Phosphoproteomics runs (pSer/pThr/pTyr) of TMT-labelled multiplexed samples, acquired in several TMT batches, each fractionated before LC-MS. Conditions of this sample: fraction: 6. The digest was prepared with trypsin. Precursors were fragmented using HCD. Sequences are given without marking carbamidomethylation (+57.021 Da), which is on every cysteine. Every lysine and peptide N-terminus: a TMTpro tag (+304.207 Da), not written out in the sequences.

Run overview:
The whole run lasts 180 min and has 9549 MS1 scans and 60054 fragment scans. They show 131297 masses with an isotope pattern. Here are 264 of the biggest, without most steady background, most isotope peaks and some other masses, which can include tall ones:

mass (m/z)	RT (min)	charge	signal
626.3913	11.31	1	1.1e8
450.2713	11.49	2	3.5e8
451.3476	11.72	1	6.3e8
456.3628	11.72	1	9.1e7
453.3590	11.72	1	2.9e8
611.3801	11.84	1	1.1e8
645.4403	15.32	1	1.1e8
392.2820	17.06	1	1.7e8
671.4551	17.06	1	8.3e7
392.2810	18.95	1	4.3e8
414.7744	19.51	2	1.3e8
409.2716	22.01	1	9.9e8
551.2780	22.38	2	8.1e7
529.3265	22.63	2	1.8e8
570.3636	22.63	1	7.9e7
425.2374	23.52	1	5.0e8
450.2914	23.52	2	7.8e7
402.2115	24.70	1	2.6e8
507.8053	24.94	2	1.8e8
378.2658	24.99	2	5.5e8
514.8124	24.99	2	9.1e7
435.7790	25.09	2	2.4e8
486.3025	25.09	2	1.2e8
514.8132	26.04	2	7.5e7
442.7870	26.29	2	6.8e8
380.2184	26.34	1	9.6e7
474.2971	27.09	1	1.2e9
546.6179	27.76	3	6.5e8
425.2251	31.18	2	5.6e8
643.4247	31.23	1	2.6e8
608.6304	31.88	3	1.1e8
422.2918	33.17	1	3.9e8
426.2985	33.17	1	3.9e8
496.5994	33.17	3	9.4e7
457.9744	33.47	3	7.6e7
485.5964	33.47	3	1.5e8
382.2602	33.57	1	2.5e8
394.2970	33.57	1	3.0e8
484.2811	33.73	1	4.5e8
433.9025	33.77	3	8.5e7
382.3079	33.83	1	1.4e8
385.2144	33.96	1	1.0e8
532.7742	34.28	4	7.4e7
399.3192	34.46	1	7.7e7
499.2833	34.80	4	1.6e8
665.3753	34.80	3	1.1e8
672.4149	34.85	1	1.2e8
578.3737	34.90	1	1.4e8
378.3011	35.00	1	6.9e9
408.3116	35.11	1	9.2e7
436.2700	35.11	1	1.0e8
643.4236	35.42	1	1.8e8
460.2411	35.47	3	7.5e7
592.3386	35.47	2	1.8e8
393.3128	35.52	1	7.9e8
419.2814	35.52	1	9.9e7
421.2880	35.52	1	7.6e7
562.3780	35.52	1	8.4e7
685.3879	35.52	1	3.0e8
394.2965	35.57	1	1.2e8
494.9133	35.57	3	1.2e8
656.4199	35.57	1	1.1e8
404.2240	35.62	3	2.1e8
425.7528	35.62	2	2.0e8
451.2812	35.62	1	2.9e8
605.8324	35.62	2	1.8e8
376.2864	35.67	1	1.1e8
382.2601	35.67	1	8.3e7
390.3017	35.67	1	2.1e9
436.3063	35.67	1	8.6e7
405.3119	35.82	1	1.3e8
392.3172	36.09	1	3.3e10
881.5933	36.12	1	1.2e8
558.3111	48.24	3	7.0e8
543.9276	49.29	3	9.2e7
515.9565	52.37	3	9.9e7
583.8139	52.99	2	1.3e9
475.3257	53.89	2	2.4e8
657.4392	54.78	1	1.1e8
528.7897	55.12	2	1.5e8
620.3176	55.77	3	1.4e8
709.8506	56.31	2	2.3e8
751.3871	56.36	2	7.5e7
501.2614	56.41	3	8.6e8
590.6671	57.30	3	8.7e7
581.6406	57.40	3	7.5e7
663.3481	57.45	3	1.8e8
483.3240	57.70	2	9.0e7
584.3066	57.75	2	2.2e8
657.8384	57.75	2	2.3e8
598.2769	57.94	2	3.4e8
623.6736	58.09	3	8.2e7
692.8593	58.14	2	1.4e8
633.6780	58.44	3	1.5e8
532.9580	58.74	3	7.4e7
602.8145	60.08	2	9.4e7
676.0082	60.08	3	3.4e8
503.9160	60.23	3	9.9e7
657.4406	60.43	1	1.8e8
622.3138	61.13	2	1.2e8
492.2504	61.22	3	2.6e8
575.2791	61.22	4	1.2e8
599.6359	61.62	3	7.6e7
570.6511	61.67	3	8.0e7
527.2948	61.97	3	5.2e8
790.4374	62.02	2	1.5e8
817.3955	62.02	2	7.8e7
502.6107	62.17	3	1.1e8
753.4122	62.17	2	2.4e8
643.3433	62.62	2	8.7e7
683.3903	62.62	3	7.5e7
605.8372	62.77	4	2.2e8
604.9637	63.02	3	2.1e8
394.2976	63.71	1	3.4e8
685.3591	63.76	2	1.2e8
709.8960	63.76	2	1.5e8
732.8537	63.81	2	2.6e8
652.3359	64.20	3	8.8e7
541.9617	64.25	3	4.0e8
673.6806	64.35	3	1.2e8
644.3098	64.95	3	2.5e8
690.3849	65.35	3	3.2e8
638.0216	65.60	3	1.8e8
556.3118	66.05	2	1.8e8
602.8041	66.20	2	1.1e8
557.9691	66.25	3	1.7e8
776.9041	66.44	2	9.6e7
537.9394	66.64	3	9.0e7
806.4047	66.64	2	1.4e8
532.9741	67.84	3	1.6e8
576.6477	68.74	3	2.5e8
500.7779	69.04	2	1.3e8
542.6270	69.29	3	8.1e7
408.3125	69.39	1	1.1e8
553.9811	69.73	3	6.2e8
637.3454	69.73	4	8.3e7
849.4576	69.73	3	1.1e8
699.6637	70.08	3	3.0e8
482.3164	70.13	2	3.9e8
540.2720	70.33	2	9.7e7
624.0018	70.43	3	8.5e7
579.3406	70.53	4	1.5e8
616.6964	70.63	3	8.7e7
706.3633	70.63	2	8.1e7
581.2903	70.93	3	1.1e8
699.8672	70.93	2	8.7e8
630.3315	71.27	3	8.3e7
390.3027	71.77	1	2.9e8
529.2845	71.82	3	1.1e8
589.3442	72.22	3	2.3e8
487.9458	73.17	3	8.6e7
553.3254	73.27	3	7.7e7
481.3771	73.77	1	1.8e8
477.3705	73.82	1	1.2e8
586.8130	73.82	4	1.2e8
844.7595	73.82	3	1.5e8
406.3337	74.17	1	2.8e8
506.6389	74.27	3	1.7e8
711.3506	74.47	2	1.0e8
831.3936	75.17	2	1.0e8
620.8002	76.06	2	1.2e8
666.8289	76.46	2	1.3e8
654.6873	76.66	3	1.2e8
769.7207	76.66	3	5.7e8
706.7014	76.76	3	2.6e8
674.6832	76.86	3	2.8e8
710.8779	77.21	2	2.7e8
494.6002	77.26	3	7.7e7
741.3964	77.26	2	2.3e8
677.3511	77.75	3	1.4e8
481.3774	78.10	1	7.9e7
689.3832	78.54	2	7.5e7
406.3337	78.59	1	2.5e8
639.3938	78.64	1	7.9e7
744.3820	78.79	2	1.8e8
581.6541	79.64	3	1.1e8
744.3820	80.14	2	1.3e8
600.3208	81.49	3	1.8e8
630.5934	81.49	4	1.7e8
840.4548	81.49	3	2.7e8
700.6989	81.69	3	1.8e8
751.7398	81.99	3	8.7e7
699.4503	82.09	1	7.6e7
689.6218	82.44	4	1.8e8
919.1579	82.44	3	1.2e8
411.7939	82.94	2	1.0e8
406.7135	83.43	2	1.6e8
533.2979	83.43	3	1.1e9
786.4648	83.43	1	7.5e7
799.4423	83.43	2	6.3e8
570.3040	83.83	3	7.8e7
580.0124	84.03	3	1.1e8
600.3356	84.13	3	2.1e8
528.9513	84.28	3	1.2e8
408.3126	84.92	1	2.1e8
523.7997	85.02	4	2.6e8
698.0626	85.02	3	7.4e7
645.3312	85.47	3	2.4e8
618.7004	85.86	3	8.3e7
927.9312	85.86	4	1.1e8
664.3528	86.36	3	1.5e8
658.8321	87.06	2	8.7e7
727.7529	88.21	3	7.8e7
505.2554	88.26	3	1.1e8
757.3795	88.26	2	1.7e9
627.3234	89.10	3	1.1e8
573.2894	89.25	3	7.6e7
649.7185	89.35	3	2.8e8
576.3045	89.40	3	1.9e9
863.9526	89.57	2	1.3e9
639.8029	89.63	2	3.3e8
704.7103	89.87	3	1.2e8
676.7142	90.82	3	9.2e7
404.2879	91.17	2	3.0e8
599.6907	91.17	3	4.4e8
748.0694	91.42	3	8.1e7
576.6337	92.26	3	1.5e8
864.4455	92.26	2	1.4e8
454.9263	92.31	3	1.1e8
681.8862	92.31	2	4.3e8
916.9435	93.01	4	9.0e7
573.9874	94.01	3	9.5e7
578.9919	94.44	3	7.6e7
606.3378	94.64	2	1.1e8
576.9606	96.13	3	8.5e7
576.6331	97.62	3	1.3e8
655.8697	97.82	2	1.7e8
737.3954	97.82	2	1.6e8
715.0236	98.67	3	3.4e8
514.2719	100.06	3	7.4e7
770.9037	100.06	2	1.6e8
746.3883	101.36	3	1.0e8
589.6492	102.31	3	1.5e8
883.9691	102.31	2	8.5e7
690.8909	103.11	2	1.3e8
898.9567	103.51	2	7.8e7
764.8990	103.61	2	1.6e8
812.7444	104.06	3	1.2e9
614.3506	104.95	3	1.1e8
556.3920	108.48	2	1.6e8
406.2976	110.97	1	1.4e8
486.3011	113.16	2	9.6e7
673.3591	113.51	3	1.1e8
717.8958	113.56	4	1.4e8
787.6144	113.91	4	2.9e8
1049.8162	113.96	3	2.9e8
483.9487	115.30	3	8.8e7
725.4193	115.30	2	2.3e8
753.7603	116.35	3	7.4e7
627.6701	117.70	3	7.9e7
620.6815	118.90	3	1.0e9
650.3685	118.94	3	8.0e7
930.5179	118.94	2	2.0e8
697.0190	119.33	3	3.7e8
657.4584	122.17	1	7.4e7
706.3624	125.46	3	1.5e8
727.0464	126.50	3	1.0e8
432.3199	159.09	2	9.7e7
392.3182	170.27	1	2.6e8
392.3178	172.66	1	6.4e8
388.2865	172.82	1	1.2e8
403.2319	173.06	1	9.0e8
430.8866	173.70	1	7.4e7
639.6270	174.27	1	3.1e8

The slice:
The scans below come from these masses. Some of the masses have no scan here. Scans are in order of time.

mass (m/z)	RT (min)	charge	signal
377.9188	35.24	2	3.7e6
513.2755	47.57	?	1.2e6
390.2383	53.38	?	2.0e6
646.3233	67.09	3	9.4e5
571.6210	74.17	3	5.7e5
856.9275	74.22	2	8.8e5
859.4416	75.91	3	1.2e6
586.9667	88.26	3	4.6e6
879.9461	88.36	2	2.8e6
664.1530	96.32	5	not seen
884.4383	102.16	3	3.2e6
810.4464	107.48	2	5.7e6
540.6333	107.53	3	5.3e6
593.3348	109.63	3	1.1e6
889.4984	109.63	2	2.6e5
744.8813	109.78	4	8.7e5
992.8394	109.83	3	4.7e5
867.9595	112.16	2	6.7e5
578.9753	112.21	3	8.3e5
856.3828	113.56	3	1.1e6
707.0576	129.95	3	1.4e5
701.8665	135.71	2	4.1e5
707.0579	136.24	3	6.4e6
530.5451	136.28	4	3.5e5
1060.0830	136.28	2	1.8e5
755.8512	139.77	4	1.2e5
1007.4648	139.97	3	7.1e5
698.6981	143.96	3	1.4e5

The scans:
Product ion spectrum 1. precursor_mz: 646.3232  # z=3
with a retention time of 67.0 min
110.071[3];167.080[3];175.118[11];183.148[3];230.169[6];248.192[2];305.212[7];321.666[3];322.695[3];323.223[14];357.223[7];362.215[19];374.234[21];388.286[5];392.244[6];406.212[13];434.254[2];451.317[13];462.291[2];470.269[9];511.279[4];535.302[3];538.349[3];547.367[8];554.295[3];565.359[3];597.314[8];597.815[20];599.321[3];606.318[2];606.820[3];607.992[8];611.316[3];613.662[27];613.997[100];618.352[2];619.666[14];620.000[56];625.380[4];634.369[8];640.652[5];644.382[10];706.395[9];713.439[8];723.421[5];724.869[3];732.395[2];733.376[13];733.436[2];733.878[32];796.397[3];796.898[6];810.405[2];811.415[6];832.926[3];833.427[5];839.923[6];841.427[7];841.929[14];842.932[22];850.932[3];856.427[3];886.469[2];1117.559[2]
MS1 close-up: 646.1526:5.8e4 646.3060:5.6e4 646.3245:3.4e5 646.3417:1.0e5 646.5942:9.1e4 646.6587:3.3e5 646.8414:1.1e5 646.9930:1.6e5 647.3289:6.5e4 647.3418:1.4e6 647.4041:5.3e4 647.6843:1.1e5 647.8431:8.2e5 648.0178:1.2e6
Rank 1: S[+79.9663]PFNGPTEPRPPTR [95%]
Ions assigned: y1+ (175.118), cleaved tag (305.212), y6++ (362.215), y4+ (470.269), y10++ (554.295), y11++ (611.316), parent-H3PO4+++ (613.662), b3-H3PO4+ (618.352), y6-NH3+ (706.395), y6+ (723.421), y13-NH3++ (724.869), b4-H3PO4+ (732.395), y13++ (733.376), b11-H3PO4++ (733.878), b13-H3PO4++ (832.926), b13-H3PO4++ M+1 (833.427), b6-H3PO4+ (886.469)

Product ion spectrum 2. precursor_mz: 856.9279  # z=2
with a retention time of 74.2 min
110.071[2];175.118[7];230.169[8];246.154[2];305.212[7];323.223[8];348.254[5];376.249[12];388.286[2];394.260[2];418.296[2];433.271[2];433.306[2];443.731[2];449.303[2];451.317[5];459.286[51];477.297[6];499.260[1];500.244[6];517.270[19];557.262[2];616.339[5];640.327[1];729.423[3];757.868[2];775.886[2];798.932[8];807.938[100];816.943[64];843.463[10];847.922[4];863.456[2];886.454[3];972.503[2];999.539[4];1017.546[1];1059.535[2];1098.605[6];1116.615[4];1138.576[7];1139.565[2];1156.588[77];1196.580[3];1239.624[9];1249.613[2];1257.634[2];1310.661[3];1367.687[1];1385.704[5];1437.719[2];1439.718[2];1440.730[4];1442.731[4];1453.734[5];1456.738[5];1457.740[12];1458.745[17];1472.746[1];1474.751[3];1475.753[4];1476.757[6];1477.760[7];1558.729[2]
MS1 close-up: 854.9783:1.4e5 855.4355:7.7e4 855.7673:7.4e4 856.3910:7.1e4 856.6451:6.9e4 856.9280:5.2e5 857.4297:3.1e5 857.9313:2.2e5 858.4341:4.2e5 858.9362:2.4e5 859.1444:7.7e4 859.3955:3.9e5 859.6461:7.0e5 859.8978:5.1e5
Rank 1: AT[+79.9663]PSENLVPSSAR [99%]
Ions assigned: y1+ (175.118), y2+ (246.154), cleaved tag (305.212), a1+ (348.254), b1+ (376.249), b2-H3PO4+ (459.286), y5-H2O+ (499.260), y5-NH3+ (500.244), y5+ (517.270), b2+ (557.262), y6+ (616.339), int PSENLV (640.327), y7+ (729.423), parent-H3PO4++ (807.938), y8+ (843.463), parent-H2O++ (847.922), b6-H3PO4+ (886.454), y9+ (972.503), b7-H3PO4+ (999.539), y10+ (1059.535), b8-H3PO4+ (1098.605), y11-H2O+ (1138.576), y11-NH3+ (1139.565), y11+ (1156.588), b8+ (1196.580), y12-H3PO4+ (1239.624)

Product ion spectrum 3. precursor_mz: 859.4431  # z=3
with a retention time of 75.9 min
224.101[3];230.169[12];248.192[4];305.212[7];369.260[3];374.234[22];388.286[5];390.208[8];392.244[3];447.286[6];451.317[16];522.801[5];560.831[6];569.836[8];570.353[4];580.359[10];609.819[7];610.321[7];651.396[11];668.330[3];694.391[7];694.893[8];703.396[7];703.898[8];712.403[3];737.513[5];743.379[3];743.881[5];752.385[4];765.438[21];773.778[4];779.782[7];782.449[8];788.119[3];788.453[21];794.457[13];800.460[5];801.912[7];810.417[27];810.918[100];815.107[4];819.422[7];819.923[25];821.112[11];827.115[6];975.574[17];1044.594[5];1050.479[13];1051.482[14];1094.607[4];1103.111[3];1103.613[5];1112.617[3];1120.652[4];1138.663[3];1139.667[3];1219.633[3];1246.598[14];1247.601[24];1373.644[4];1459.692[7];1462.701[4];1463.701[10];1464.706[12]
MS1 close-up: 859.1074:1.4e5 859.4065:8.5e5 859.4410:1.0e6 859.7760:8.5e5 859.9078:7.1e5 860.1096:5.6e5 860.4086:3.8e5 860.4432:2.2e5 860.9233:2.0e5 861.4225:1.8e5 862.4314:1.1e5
Rank 1: KSS[+79.9663]TGSPTS[+79.9663]PINAEK [50%]; alternatively KS[+79.9663]STGSPTS[+79.9663]PINAEK [25%]; alternatively KSSTGS[+79.9663]PTS[+79.9663]PINAEK [20%]
Positional isomers that this scan does not fully resolve.
Ions assigned for the leading candidate: cleaved tag (305.212), b1++ (369.260), b3-H3PO4++ (447.286), y1+ (451.317), y7-H3PO4++ (522.801), b6-H3PO4++ (569.836), y2+ (580.359), b6-H2O++ (609.819), b6-H2O++ M+1 (610.321), y3+ (651.396), b1+ (737.513), b9-H3PO4++ (752.385), y4+ (765.438), y6+ (975.574), y7-H3PO4+ (1044.594), b6-H3PO4+ (1138.663), b6-H3PO4+ M+1 (1139.667)

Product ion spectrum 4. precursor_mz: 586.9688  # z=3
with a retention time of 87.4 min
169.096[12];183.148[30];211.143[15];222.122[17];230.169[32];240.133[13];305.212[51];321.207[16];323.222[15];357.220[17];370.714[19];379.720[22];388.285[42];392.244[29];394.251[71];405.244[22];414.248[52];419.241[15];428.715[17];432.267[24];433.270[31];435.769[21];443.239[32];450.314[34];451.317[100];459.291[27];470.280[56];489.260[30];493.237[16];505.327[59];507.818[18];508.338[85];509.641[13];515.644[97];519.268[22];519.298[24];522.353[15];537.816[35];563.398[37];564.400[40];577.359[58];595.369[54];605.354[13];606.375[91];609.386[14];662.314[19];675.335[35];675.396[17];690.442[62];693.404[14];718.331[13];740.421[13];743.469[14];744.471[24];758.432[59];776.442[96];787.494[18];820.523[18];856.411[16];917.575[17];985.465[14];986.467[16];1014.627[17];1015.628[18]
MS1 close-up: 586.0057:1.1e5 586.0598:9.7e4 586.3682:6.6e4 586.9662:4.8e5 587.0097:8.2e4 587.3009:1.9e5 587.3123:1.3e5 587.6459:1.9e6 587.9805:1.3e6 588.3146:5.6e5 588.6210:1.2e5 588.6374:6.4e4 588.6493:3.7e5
Rank 1: SITST[+79.9663]PLS[+79.9663]GK [95%]
Ions assigned: cleaved tag (305.212), b1+ (392.244), y5-H3PO4++ (394.251), y5++ (443.239), y1+ (451.317), b2+ (505.327), y2+ (508.338), y3-H3PO4+ (577.359), b3+ (606.375), y3+ (675.335), b4-H2O+ (675.396), y4-H3PO4+ (690.442), b4+ (693.404), b5-H3PO4+ (776.442), y5-H3PO4+ (787.494), b5-H2O+ (856.411)

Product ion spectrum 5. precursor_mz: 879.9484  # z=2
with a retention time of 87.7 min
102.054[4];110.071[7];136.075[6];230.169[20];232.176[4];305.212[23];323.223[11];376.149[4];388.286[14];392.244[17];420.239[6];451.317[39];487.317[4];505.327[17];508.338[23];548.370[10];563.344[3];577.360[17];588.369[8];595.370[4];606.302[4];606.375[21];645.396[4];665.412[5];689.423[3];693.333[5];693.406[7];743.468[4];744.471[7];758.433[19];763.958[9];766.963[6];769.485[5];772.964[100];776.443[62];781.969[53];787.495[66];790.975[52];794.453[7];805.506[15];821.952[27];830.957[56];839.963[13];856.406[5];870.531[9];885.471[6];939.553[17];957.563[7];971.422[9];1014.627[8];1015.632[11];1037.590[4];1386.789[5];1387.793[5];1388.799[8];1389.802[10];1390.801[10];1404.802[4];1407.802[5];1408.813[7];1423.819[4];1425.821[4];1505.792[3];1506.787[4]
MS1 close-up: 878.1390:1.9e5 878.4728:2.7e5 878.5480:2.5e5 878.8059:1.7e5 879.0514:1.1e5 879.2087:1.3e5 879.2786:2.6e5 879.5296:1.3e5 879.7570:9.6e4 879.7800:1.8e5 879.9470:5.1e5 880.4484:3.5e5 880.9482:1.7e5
Same neutral mass as scan 4, in a different charge state and at about the same time. The peaks in common include scan 4's b1+, b2+, b3+, b4+, y1+ and y2+.
Rank 1: SITST[+79.9663]PLS[+79.9663]GK [98%]
Ions assigned: cleaved tag (305.212), b1+ (392.244), y1+ (451.317), b2-H2O+ (487.317), b2+ (505.327), y2+ (508.338), y3-H3PO4+ (577.360), b3-H2O+ (588.369), b3+ (606.375), a4+ (665.412), b4+ (693.406), b5-H3PO4+ (776.443), y5-H3PO4+ (787.495), parent-H3PO4++ (830.957), b5-H2O+ (856.406), y5+ (885.471)

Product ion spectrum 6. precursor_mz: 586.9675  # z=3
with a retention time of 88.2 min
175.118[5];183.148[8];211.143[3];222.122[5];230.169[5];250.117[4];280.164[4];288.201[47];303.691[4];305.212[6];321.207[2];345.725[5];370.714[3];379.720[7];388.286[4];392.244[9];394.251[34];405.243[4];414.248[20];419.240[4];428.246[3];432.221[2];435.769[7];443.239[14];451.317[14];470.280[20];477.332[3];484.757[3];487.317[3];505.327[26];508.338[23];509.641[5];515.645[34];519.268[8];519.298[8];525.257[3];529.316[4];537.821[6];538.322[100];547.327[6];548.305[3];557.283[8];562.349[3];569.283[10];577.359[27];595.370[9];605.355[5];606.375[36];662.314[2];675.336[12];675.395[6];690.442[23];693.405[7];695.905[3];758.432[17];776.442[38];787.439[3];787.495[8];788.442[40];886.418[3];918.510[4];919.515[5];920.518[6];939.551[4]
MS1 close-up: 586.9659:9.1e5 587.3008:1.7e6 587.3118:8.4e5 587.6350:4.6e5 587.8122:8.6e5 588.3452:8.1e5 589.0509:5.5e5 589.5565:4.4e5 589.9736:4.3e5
Same neutral mass as scan 5, in a different charge state and at about the same time. Recurring here: that scan's b1+, b2+, b3+, b4+, y1+ and y2+.
Rank 1: SITST[+79.9663]PLS[+79.9663]GK [99%]
Ions assigned: cleaved tag (305.212), y4-H3PO4++ (345.725), b1+ (392.244), y5-H3PO4++ (394.251), y5++ (443.239), y1+ (451.317), a2+ (477.332), y6-H3PO4++ (484.757), b2-H2O+ (487.317), b2+ (505.327), y2+ (508.338), y3-H3PO4+ (577.359), b3+ (606.375), y3+ (675.336), b4-H2O+ (675.395), y4-H3PO4+ (690.442), b4+ (693.405), b5-H3PO4+ (776.442), y5-H3PO4+ (787.495)

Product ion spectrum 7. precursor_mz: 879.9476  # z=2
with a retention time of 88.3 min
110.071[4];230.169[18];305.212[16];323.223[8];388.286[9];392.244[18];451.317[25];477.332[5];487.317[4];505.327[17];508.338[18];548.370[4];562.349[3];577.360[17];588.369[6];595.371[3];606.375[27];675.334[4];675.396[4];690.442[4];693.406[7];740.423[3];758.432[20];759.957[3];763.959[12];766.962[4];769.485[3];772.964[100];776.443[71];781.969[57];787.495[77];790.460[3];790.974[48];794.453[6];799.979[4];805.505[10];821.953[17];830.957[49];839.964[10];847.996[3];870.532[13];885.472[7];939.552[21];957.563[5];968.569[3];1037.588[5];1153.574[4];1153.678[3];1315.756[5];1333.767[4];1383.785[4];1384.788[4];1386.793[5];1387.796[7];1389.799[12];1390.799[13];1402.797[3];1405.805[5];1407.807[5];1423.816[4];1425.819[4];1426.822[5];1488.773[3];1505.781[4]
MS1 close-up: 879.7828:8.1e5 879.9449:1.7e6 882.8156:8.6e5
The same neutral mass as scan 6, in a different charge state and at about the same time. The peaks in common include scan 6's b1+, b2+, b3+, b4+, y1+, y2+ and y3+.
Rank 1: SITST[+79.9663]PLS[+79.9663]GK [98%]
Ions assigned: cleaved tag (305.212), b1+ (392.244), y1+ (451.317), a2+ (477.332), b2-H2O+ (487.317), b2+ (505.327), y2+ (508.338), y3-H3PO4+ (577.360), b3-H2O+ (588.369), b3+ (606.375), y3+ (675.334), b4-H2O+ (675.396), y4-H3PO4+ (690.442), b4+ (693.406), b5-H3PO4+ (776.443), y5-H3PO4+ (787.495), parent-H3PO4++ (830.957), y5+ (885.472), b8-H3PO4+ (1153.574)

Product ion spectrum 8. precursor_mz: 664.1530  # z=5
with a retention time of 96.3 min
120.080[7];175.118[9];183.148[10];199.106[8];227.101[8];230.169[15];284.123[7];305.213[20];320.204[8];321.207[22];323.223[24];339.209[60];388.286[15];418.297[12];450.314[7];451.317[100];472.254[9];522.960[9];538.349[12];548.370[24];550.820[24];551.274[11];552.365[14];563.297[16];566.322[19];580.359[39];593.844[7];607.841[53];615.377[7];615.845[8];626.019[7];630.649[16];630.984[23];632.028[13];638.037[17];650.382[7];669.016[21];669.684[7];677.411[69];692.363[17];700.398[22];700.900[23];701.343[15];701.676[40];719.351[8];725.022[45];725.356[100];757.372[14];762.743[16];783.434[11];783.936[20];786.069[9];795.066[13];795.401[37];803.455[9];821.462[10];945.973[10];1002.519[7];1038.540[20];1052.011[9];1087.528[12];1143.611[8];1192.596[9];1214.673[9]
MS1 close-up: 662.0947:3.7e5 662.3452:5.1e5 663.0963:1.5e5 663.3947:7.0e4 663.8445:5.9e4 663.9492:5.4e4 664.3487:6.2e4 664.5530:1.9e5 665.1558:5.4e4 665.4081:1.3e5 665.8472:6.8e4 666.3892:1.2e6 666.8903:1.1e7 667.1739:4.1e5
Rank 1: RLEQTPVRDPS[+79.9663]PEPDAPLLGSPEK [85%]
Ions assigned: int PDA (284.123), cleaved tag (305.213), y3++ (339.209), y1+ (451.317), y2+ (580.359), b13+++ (630.649), b13+++ M+1 (630.984), y3+ (677.411), b9++ (700.398), b9++ M+1 (700.900), b15+++ (701.343), b16+++ (725.022), b16+++ M+1 (725.356), b17+++ (757.372), b11-H3PO4++ (783.434), b11-H3PO4++ M+1 (783.936), b18+++ (795.066), y5-H2O+ (803.455), y5+ (821.462), b15-H3PO4++ (1002.519)

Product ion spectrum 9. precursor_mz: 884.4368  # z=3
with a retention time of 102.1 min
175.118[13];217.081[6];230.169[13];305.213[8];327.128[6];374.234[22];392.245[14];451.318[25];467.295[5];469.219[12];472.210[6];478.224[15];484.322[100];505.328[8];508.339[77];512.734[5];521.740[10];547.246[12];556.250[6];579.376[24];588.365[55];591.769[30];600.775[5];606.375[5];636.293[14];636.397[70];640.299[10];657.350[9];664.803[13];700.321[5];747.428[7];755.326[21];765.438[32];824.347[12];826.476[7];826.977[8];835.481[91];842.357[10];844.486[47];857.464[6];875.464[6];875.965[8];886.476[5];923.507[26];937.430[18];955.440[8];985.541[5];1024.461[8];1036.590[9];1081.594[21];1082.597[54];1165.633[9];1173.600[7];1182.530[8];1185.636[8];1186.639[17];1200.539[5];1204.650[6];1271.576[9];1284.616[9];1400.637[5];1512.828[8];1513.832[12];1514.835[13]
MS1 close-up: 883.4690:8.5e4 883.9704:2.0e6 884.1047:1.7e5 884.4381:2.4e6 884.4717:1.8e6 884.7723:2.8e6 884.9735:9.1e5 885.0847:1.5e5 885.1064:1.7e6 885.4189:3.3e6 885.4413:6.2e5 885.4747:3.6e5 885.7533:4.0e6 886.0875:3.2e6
Rank 1: S[+79.9663]PADSLSSAAGASELSAEGAGK [95%]
Ions assigned: cleaved tag (305.213), y1+ (451.318), b1+ (472.210), y2+ (508.339), y3+ (579.376), y4+ (636.397), b3+ (640.299), b4-H3PO4+ (657.350), y5-H2O+ (747.428), b4+ (755.326), y5+ (765.438), b5-H2O+ (824.347), b5+ (842.357), b6-H3PO4+ (857.464), y7+ (923.507), b6-H2O+ (937.430), b6+ (955.440), b7-H2O+ (1024.461), y8+ (1036.590), y9+ (1165.633), b10-H3PO4+ (1173.600), b9-H2O+ (1182.530), b9+ (1200.539), b10+ (1271.576)

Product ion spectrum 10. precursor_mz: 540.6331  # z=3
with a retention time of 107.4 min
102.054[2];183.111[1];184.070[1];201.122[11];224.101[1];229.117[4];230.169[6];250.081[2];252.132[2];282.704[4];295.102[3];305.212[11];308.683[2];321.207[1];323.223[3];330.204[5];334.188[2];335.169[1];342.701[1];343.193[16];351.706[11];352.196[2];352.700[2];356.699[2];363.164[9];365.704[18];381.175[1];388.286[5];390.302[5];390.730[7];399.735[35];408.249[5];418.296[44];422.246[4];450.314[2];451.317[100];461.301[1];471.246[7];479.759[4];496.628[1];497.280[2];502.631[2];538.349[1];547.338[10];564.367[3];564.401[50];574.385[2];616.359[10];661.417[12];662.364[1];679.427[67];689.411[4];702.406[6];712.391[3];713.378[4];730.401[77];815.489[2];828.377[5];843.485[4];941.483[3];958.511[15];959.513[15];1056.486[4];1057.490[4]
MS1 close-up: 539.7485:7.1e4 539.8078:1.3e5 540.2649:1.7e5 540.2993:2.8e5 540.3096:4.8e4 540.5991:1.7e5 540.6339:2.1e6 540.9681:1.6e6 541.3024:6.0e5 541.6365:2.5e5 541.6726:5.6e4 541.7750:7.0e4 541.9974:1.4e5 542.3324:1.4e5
Rank 1: LES[+79.9663]NIDLK [99%]
Ions assigned: Imm-E (102.054), int ID-CO (201.122), int ID (229.117), y2++ (282.704), cleaved tag (305.212), a1+ (390.302), b1+ (418.296), y1+ (451.317), b2+ (547.338), y2+ (564.401), b3-H3PO4+ (616.359), y3-H2O+ (661.417), y3+ (679.427), b4-H3PO4+ (730.401), b4+ (828.377), b5-H3PO4+ (843.485), b6-H3PO4+ (958.511), b6-H3PO4+ M+1 (959.513), b6+ (1056.486), b6+ M+1 (1057.490)

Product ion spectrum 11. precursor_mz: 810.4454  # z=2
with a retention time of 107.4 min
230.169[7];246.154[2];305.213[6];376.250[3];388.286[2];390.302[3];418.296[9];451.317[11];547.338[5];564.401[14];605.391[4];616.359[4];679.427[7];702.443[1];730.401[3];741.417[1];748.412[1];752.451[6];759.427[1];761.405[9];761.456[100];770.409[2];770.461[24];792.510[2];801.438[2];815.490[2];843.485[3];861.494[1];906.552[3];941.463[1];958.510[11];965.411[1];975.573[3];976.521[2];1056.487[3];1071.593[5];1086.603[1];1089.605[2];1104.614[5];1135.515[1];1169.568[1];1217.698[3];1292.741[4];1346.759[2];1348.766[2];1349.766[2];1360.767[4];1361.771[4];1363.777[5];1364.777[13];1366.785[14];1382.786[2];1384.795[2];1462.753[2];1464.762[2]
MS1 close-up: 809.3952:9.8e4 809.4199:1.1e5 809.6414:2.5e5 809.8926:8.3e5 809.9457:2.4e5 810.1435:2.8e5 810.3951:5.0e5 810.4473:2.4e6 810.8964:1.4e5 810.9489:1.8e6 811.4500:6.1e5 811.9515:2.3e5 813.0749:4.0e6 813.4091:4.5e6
The same neutral mass as scan 10, at another charge and at about the same time. Shared peaks include scan 10's b1+, b2+, b6+, y1+, y2+ and y3+.
Rank 1: LES[+79.9663]NIDLK [99%]
Ions assigned: cleaved tag (305.213), a1+ (390.302), b1+ (418.296), y1+ (451.317), b2+ (547.338), y2+ (564.401), b3-H3PO4+ (616.359), y3+ (679.427), b4-H3PO4+ (730.401), parent-H3PO4++ (761.456), y4+ (792.510), parent-H2O++ (801.438), b5-H3PO4+ (843.485), y5+ (906.552), b5+ (941.463), b6-H3PO4+ (958.510), y6-H3PO4+ (975.573), b6+ (1056.487), b7-H3PO4+ (1071.593), y7-H3PO4+ (1104.614), b7+ (1169.568)

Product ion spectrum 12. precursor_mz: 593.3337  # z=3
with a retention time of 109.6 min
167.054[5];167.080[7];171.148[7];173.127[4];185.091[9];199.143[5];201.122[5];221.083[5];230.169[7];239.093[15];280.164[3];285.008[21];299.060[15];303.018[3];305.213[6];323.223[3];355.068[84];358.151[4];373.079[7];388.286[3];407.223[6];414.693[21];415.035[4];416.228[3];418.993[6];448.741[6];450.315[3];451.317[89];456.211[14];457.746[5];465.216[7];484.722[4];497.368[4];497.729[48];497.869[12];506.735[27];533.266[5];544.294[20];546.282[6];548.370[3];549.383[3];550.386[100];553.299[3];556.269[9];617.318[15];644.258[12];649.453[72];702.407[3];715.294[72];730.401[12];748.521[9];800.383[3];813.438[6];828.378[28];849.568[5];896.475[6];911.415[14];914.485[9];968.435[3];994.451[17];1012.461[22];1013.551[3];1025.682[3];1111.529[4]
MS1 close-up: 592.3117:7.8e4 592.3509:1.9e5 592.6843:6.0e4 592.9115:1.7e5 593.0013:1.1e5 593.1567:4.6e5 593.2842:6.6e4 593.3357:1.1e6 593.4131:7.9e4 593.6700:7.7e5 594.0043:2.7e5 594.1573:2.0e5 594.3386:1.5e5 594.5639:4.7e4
Rank 1: S[+79.9663]GDALTTVVVK [95%]
Ions assigned: int VV-CO (171.148), int TV-CO (173.127), int VV (199.143), int TV (201.122), cleaved tag (305.213), y1+ (451.317), b3-H3PO4+ (546.282), y2+ (550.386), b4-H3PO4+ (617.318), b3+ (644.258), y3+ (649.453), b4+ (715.294), b5-H3PO4+ (730.401), y4+ (748.521), a5+ (800.383), b5+ (828.378), y5+ (849.568), b6-H2O+ (911.415), b7-H2O+ (1012.461), b8-H2O+ (1111.529)

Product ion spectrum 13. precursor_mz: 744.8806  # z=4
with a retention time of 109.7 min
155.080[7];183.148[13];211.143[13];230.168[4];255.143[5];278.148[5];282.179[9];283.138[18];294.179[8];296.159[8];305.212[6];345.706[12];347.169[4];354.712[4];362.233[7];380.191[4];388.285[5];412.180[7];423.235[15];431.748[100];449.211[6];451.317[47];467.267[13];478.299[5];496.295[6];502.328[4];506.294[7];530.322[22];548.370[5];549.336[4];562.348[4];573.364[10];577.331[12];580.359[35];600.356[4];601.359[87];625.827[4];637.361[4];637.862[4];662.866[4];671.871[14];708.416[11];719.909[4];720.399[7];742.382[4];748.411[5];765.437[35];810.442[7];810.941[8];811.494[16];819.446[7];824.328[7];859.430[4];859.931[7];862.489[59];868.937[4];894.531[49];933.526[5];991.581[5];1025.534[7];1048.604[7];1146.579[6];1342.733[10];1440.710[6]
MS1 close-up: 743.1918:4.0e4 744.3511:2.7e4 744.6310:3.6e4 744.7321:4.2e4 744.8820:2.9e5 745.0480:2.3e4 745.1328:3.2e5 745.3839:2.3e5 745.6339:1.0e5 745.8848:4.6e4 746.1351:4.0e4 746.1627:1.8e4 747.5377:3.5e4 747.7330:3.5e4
Rank 1: GPAAPLT[+79.9663]PGPQS[+79.9663]PPTPLAPGQEK [95%]
Ions assigned: int PG (155.080), int PL-CO (183.148), int PL (211.143), int PPT-H2O (278.148), int APL (282.179), int GPQ (283.138), int PPT (296.159), cleaved tag (305.212), y3-H2O++ (345.706), y3++ (354.712), b1+ (362.233), int PGPQ (380.191), int PGQE (412.180), y5-NH3++ (423.235), y5++ (431.748), y1+ (451.317), y6++ (467.267), a3+ (502.328), int PPTPL (506.294), b3+ (530.322), y2-H2O+ (562.348), a4+ (573.364), int PPTPLA (577.331), y2+ (580.359), b4+ (601.359), y10-NH3++ (662.866), y3+ (708.416), y11++ (719.909), y4-NH3+ (748.411), y4+ (765.437), b6+ (811.494), y5+ (862.489), b7-H3PO4+ (894.531), y6+ (933.526), b8-H3PO4+ (991.581), b9-H3PO4+ (1048.604), b9+ (1146.579), b12-H3PO4+ (1440.710)

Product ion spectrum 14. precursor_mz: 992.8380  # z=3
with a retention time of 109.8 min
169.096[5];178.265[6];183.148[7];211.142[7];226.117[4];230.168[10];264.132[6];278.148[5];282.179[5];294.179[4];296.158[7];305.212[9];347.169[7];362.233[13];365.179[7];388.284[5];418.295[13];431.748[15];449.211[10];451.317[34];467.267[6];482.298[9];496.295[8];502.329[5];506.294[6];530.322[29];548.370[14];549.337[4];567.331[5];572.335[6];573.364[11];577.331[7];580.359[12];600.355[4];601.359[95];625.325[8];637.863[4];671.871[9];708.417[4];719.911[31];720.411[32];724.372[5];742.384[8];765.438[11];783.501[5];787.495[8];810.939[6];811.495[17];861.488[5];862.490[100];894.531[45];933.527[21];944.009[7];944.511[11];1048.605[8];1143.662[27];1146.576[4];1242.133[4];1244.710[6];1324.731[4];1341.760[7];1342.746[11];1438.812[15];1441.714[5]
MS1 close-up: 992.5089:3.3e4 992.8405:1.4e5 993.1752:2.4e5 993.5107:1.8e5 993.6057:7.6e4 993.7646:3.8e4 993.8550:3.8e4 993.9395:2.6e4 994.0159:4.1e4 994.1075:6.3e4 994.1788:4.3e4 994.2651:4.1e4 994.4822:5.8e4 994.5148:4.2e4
Same neutral mass as scan 13, at another charge and at about the same time. Recurring here: scan 13's y2+, y3+, y4+, y5+, y5++, y6+, y6++ and y11++.
Rank 1: GPAAPLT[+79.9663]PGPQS[+79.9663]PPTPLAPGQEK [99%]
Ions assigned: int PA (169.096), int PL-CO (183.148), int PL (211.142), int PQ (226.117), int PPT-H2O (278.148), int APL (282.179), int PPT (296.158), cleaved tag (305.212), b1+ (362.233), y5++ (431.748), y1+ (451.317), y6++ (467.267), a3+ (502.329), int PPTPL (506.294), b3+ (530.322), y8++ (572.335), a4+ (573.364), int PPTPLA (577.331), y2+ (580.359), b4+ (601.359), y3+ (708.417), y11++ (719.911), y11++ M+1 (720.411), y4+ (765.438), a6+ (783.501), b6+ (811.495), y5+ (862.490), b7-H3PO4+ (894.531), y6+ (933.527), y16-H3PO4++ (944.009), y16-H3PO4++ M+1 (944.511), b9-H3PO4+ (1048.605), y8+ (1143.662), b9+ (1146.576), y9+ (1244.710), y10-NH3+ (1324.731), y10+ (1341.760), y11+ (1438.812)

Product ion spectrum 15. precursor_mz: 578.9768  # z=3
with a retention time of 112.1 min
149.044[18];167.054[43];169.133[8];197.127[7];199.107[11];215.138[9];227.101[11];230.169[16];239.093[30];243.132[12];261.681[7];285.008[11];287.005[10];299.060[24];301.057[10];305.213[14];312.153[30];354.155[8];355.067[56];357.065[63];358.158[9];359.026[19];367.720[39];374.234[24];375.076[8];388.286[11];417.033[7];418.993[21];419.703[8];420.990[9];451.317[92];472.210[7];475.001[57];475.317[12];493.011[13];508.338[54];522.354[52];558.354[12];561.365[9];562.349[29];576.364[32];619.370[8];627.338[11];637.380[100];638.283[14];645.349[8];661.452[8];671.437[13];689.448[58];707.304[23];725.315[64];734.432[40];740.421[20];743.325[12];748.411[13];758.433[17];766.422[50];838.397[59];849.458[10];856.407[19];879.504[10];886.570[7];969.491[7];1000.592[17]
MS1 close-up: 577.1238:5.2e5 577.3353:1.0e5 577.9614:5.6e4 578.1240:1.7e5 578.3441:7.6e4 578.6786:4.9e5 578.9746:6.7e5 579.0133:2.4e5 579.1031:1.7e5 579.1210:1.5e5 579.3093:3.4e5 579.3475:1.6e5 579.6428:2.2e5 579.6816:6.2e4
Rank 1: S[+79.9663]PSSLLEDAK [99%]
Ions assigned: y2++ (261.681), cleaved tag (305.213), int LED (358.158), y1+ (451.317), b1+ (472.210), y2+ (522.354), y3-H2O+ (619.370), y3+ (637.380), b3-H2O+ (638.283), b4-H3PO4+ (645.349), b4-H2O+ (725.315), b4+ (743.325), y4-H2O+ (748.411), b5-H3PO4+ (758.433), y4+ (766.422), b5-H2O+ (838.397), b5+ (856.407), y5+ (879.504), b6+ (969.491)

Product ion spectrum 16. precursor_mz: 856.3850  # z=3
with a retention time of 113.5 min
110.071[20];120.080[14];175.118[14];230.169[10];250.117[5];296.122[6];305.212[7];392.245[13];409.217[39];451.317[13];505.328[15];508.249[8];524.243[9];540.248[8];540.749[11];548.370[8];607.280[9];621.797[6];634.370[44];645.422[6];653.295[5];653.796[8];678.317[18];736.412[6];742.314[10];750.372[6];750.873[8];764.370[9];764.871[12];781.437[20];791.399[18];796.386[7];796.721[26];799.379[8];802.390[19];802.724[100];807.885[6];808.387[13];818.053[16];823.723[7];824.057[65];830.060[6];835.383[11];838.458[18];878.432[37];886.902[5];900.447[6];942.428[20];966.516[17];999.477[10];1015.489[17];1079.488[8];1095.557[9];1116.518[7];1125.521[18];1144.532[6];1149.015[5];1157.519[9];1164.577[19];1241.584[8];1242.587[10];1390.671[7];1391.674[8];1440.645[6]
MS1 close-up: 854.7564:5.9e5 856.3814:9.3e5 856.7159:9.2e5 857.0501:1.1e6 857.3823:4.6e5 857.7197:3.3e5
Rank 1: SIEFGQES[+79.9663]PEHSLAM[+15.9949]DFSR [99%]
Ions assigned: Imm-H (110.071), Imm-F (120.080), y1+ (175.118), cleaved tag (305.212), b1+ (392.245), y3+ (409.217), b2+ (505.328), y9-CH4SO++ (508.249), y4+ (524.243), y9++ (540.248), y5-CH4SO+ (607.280), b3+ (634.370), y11++ (653.295), y11++ M+1 (653.796), y6-CH4SO+ (678.317), y6+ (742.314), b11-H3PO4++ (764.370), b11-H3PO4++ M+1 (764.871), b4+ (781.437), y7-CH4SO+ (791.399), b12-H3PO4++ (807.885), parent-H3PO4+++ (823.723), b5+ (838.458), y8-CH4SO+ (878.432), y8+ (942.428), b6+ (966.516), y9-CH4SO+ (1015.489), y9+ (1079.488), b7+ (1095.557), y10-CH4SO+ (1144.532), b8-H3PO4+ (1164.577), y11-CH4SO+ (1241.584), y11-CH4SO+ M+1 (1242.587), b10-H3PO4+ (1390.671), b10-H3PO4+ M+1 (1391.674)

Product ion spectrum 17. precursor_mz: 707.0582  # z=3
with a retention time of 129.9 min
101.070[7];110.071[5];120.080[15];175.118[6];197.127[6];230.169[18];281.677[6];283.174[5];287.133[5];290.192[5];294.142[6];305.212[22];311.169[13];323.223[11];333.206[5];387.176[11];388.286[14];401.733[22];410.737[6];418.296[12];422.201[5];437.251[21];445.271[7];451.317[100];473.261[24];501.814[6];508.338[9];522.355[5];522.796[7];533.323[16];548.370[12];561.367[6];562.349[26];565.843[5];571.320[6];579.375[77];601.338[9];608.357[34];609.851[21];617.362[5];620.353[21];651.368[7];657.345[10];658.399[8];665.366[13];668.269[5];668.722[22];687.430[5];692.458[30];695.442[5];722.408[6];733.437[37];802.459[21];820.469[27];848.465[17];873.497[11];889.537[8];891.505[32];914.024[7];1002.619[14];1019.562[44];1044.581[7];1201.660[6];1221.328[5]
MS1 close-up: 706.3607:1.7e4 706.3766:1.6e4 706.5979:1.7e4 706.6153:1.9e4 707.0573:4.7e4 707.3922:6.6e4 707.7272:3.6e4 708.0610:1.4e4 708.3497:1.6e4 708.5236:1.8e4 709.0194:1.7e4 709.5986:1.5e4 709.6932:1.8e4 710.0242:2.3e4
Rank 1: IDSLSAQLS[+79.9663]QLQK [99%]
Ions assigned: Imm-Q (101.070), y2-NH3++ (281.677), int SAQ (287.133), y2++ (290.192), cleaved tag (305.212), b1+ (418.296), y5-H3PO4++ (445.271), y1+ (451.317), y6-H3PO4++ (501.814), b2+ (533.323), y2-H2O+ (561.367), y2-NH3+ (562.349), y7-H3PO4++ (565.843), y2+ (579.375), b3+ (620.353), y3+ (692.458), b4+ (733.437), b5-H2O+ (802.459), b5+ (820.469), b6-H2O+ (873.497), y5-H3PO4+ (889.537), b6+ (891.505), y6-H3PO4+ (1002.619), b7+ (1019.562), b9-H3PO4+ (1201.660)

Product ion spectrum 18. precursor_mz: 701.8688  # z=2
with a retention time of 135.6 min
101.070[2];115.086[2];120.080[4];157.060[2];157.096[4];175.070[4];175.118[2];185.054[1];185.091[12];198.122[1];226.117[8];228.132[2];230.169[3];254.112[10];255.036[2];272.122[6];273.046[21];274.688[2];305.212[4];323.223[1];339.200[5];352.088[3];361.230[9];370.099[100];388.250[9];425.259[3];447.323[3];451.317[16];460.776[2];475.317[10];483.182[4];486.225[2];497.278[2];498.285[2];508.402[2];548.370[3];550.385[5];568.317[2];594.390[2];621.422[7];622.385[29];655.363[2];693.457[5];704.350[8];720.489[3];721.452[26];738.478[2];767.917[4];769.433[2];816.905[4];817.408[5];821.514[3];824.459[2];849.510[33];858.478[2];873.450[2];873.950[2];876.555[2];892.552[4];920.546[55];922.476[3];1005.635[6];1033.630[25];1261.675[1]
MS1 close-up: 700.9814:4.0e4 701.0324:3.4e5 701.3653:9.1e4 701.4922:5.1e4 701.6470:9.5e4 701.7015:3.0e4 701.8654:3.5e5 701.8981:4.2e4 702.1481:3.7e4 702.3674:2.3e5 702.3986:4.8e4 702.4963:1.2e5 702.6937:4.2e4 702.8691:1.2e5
Rank 1: GLFVQALPS[+79.9663]S [85%]; alternatively GLFVQALPSS[+79.9663] [15%]
Positional isomers that this scan does not fully resolve.
Ions assigned for the leading candidate: Imm-Q (101.070), Imm-F (120.080), y2-H3PO4+ (175.070), int VQ (228.132), y2-H2O+ (255.036), y3-H3PO4+ (272.122), y2+ (273.046), cleaved tag (305.212), y3-H2O+ (352.088), y3+ (370.099), a2+ (447.323), b2+ (475.317), y4+ (483.182), a3+ (594.390), b3+ (622.385), a4+ (693.457), b4+ (721.452), a5+ (821.514), b5+ (849.510), a6+ (892.552), b6+ (920.546), a7+ (1005.635), b7+ (1033.630)

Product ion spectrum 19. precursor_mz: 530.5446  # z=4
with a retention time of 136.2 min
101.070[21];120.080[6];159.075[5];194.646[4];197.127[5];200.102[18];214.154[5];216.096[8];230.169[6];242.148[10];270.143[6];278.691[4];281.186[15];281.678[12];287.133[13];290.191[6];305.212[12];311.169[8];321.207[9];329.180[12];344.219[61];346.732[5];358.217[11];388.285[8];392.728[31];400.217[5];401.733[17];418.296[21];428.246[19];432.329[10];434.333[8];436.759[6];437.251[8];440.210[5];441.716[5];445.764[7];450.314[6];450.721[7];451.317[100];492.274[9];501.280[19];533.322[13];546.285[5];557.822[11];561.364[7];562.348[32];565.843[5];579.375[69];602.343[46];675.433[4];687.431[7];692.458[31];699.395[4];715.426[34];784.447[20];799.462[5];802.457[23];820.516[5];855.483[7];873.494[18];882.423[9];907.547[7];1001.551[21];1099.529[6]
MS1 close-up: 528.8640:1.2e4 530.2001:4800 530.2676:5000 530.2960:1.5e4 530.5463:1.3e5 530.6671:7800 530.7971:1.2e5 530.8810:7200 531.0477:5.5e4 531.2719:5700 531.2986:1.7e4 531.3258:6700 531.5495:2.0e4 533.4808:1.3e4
Same neutral mass as scan 17, at another charge, but 6 min later. A modification may sit on another residue here, which would move the fragments between the two sites. The peaks in common include that scan's b1+, b2+, y1+, y2+, y2++ and y3+.
Rank 1: IDS[+79.9663]LSAQLSQLQK [99%]
Ions assigned: Imm-Q (101.070), int SA (159.075), int AQ (200.102), int QL-CO (214.154), int SQ (216.096), int QL (242.148), y2-NH3++ (281.678), int SAQ (287.133), y2++ (290.191), cleaved tag (305.212), int QLS-H2O (311.169), int QLS (329.180), y3++ (346.732), int LSAQ (400.217), b1+ (418.296), y5-NH3++ (445.764), y1+ (451.317), b2+ (533.322), y2-H2O+ (561.364), y2-NH3+ (562.348), y7-H2O++ (565.843), y2+ (579.375), b3-H3PO4+ (602.343), y3-NH3+ (675.433), y3+ (692.458), b4-H3PO4+ (715.426), b5-H3PO4+ (802.457), y4+ (820.516), b6-H3PO4+ (873.494), b5-H2O+ (882.423), y5+ (907.547), b7-H3PO4+ (1001.551), b7+ (1099.529)

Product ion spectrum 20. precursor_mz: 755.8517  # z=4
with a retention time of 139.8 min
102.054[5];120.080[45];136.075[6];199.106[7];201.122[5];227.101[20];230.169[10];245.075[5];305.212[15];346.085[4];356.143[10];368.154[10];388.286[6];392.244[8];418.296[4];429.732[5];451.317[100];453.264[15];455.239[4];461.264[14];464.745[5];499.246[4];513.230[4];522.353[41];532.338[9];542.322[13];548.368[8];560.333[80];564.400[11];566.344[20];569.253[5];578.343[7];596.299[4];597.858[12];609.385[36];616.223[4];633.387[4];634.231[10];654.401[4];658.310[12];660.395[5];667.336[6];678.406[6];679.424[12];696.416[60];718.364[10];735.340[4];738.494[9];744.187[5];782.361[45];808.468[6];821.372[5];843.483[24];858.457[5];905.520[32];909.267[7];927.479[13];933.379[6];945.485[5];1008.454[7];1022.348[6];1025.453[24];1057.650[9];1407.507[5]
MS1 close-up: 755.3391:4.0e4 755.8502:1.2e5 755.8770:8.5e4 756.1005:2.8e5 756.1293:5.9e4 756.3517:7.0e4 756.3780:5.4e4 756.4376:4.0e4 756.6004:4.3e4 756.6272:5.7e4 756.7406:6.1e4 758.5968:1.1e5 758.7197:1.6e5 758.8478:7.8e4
Rank 1: SS[+79.9663]VPSGGSLFGDDEDDDLFSSAK [80%]; alternatively SSVPS[+79.9663]GGSLFGDDEDDDLFSSAK [10%]
Positional isomers that this scan does not fully resolve.
Ions assigned for the leading candidate: Imm-E (102.054), Imm-F (120.080), int SL (201.122), int DE (245.075), cleaved tag (305.212), int DDD (346.085), b1+ (392.244), y1+ (451.317), b2-H3PO4+ (461.264), int PSGGSL (499.246), y2+ (522.353), b3-H3PO4+ (560.333), y3+ (609.385), b3+ (658.310), y4-H2O+ (678.406), y4+ (696.416), y5+ (843.483), b7-H3PO4+ (858.457), b8-H3PO4+ (945.485), b8-H2O+ (1025.453)

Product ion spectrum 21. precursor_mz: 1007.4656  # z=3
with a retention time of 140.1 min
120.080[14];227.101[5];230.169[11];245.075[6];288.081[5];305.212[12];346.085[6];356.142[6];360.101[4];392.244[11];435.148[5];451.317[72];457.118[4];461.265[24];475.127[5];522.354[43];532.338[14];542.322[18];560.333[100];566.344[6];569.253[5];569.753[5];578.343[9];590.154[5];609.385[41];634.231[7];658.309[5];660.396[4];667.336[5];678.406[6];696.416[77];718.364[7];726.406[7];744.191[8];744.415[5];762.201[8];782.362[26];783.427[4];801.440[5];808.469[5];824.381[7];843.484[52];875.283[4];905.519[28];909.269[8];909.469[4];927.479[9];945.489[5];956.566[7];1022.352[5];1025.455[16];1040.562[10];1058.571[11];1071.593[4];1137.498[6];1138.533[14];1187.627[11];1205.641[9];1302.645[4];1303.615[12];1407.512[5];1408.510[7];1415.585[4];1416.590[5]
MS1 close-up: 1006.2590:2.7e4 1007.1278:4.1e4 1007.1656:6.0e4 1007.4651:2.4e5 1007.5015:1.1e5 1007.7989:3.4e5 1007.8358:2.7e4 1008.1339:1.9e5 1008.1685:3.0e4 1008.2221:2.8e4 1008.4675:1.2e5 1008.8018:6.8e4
Rank 1: SS[+79.9663]VPSGGSLFGDDEDDDLFSSAK [95%]
Ions assigned: Imm-F (120.080), int DE (245.075), int GDD (288.081), cleaved tag (305.212), int DDD (346.085), int DDE (360.101), b1+ (392.244), int FGDD (435.148), y1+ (451.317), b2-H3PO4+ (461.265), int DDED (475.127), y2+ (522.354), b3-H3PO4+ (560.333), y3+ (609.385), b3+ (658.309), y4-H2O+ (678.406), y4+ (696.416), b5-H3PO4+ (744.415), b6-H3PO4+ (801.440), b5-H2O+ (824.381), y5+ (843.484), b8-H3PO4+ (945.489), y6+ (956.566), b8-H2O+ (1025.455), b9-H3PO4+ (1058.571), y7+ (1071.593), b9-H2O+ (1138.533), b10-H3PO4+ (1205.641), b10+ (1303.615)

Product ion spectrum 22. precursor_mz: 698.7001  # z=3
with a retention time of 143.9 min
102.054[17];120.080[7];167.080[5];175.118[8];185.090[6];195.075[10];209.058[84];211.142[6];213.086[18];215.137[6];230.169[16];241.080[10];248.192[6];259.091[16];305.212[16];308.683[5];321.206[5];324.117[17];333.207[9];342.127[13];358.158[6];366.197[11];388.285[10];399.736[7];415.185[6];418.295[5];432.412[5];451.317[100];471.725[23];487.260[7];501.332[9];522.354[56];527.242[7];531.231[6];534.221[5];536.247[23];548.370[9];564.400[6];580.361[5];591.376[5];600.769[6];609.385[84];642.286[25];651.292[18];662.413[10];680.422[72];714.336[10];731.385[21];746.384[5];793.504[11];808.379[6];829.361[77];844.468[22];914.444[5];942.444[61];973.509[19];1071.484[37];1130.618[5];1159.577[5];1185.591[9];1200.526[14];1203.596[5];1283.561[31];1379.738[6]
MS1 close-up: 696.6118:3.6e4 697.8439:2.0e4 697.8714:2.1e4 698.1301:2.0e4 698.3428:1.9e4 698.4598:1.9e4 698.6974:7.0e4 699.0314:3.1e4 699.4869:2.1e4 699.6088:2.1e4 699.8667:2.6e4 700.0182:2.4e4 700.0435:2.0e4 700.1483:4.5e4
Rank 1: T[+79.9663]IDDLEETLASAK [98%]
Ions assigned: Imm-E (102.054), int TL (215.137), int EE-H2O (241.080), int EE (259.091), cleaved tag (305.212), int DLE (358.158), y1+ (451.317), b2-H3PO4+ (501.332), y2+ (522.354), y3-H2O+ (591.376), y3+ (609.385), y4-H2O+ (662.413), y4+ (680.422), b3+ (714.336), b4-H3PO4+ (731.385), y5+ (793.504), b4+ (829.361), b5-H3PO4+ (844.468), a5+ (914.444), b5+ (942.444), b6-H3PO4+ (973.509), b6+ (1071.484), b7+ (1200.526), b8-H3PO4+ (1203.596), b8-H2O+ (1283.561)

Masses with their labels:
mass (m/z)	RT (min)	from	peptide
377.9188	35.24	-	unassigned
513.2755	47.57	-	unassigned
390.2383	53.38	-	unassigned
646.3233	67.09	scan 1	S[+79.9663]PFNGPTEPRPPTR
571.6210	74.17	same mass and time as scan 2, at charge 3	AT[+79.9663]PSENLVPSSAR
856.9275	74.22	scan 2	AT[+79.9663]PSENLVPSSAR
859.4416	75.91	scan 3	KSS[+79.9663]TGSPTS[+79.9663]PINAEK (site uncertain)
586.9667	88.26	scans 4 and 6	SITST[+79.9663]PLS[+79.9663]GK
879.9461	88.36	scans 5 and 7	SITST[+79.9663]PLS[+79.9663]GK
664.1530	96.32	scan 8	RLEQTPVRDPS[+79.9663]PEPDAPLLGSPEK
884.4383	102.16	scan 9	S[+79.9663]PADSLSSAAGASELSAEGAGK
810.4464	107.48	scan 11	LES[+79.9663]NIDLK
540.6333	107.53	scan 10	LES[+79.9663]NIDLK
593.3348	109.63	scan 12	S[+79.9663]GDALTTVVVK
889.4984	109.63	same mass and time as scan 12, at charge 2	S[+79.9663]GDALTTVVVK
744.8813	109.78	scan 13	GPAAPLT[+79.9663]PGPQS[+79.9663]PPTPLAPGQEK
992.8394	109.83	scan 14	GPAAPLT[+79.9663]PGPQS[+79.9663]PPTPLAPGQEK
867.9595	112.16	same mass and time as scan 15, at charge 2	S[+79.9663]PSSLLEDAK
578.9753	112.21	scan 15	S[+79.9663]PSSLLEDAK
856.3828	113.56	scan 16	SIEFGQES[+79.9663]PEHSLAM[+15.9949]DFSR
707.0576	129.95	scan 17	IDSLSAQLS[+79.9663]QLQK
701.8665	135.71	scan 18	GLFVQALPS[+79.9663]S (site uncertain)
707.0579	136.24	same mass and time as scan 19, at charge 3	IDS[+79.9663]LSAQLSQLQK
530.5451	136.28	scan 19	IDS[+79.9663]LSAQLSQLQK
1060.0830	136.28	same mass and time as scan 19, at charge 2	IDS[+79.9663]LSAQLSQLQK
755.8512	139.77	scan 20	SS[+79.9663]VPSGGSLFGDDEDDDLFSSAK (site uncertain)
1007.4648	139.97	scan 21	SS[+79.9663]VPSGGSLFGDDEDDDLFSSAK
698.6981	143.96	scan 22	T[+79.9663]IDDLEETLASAK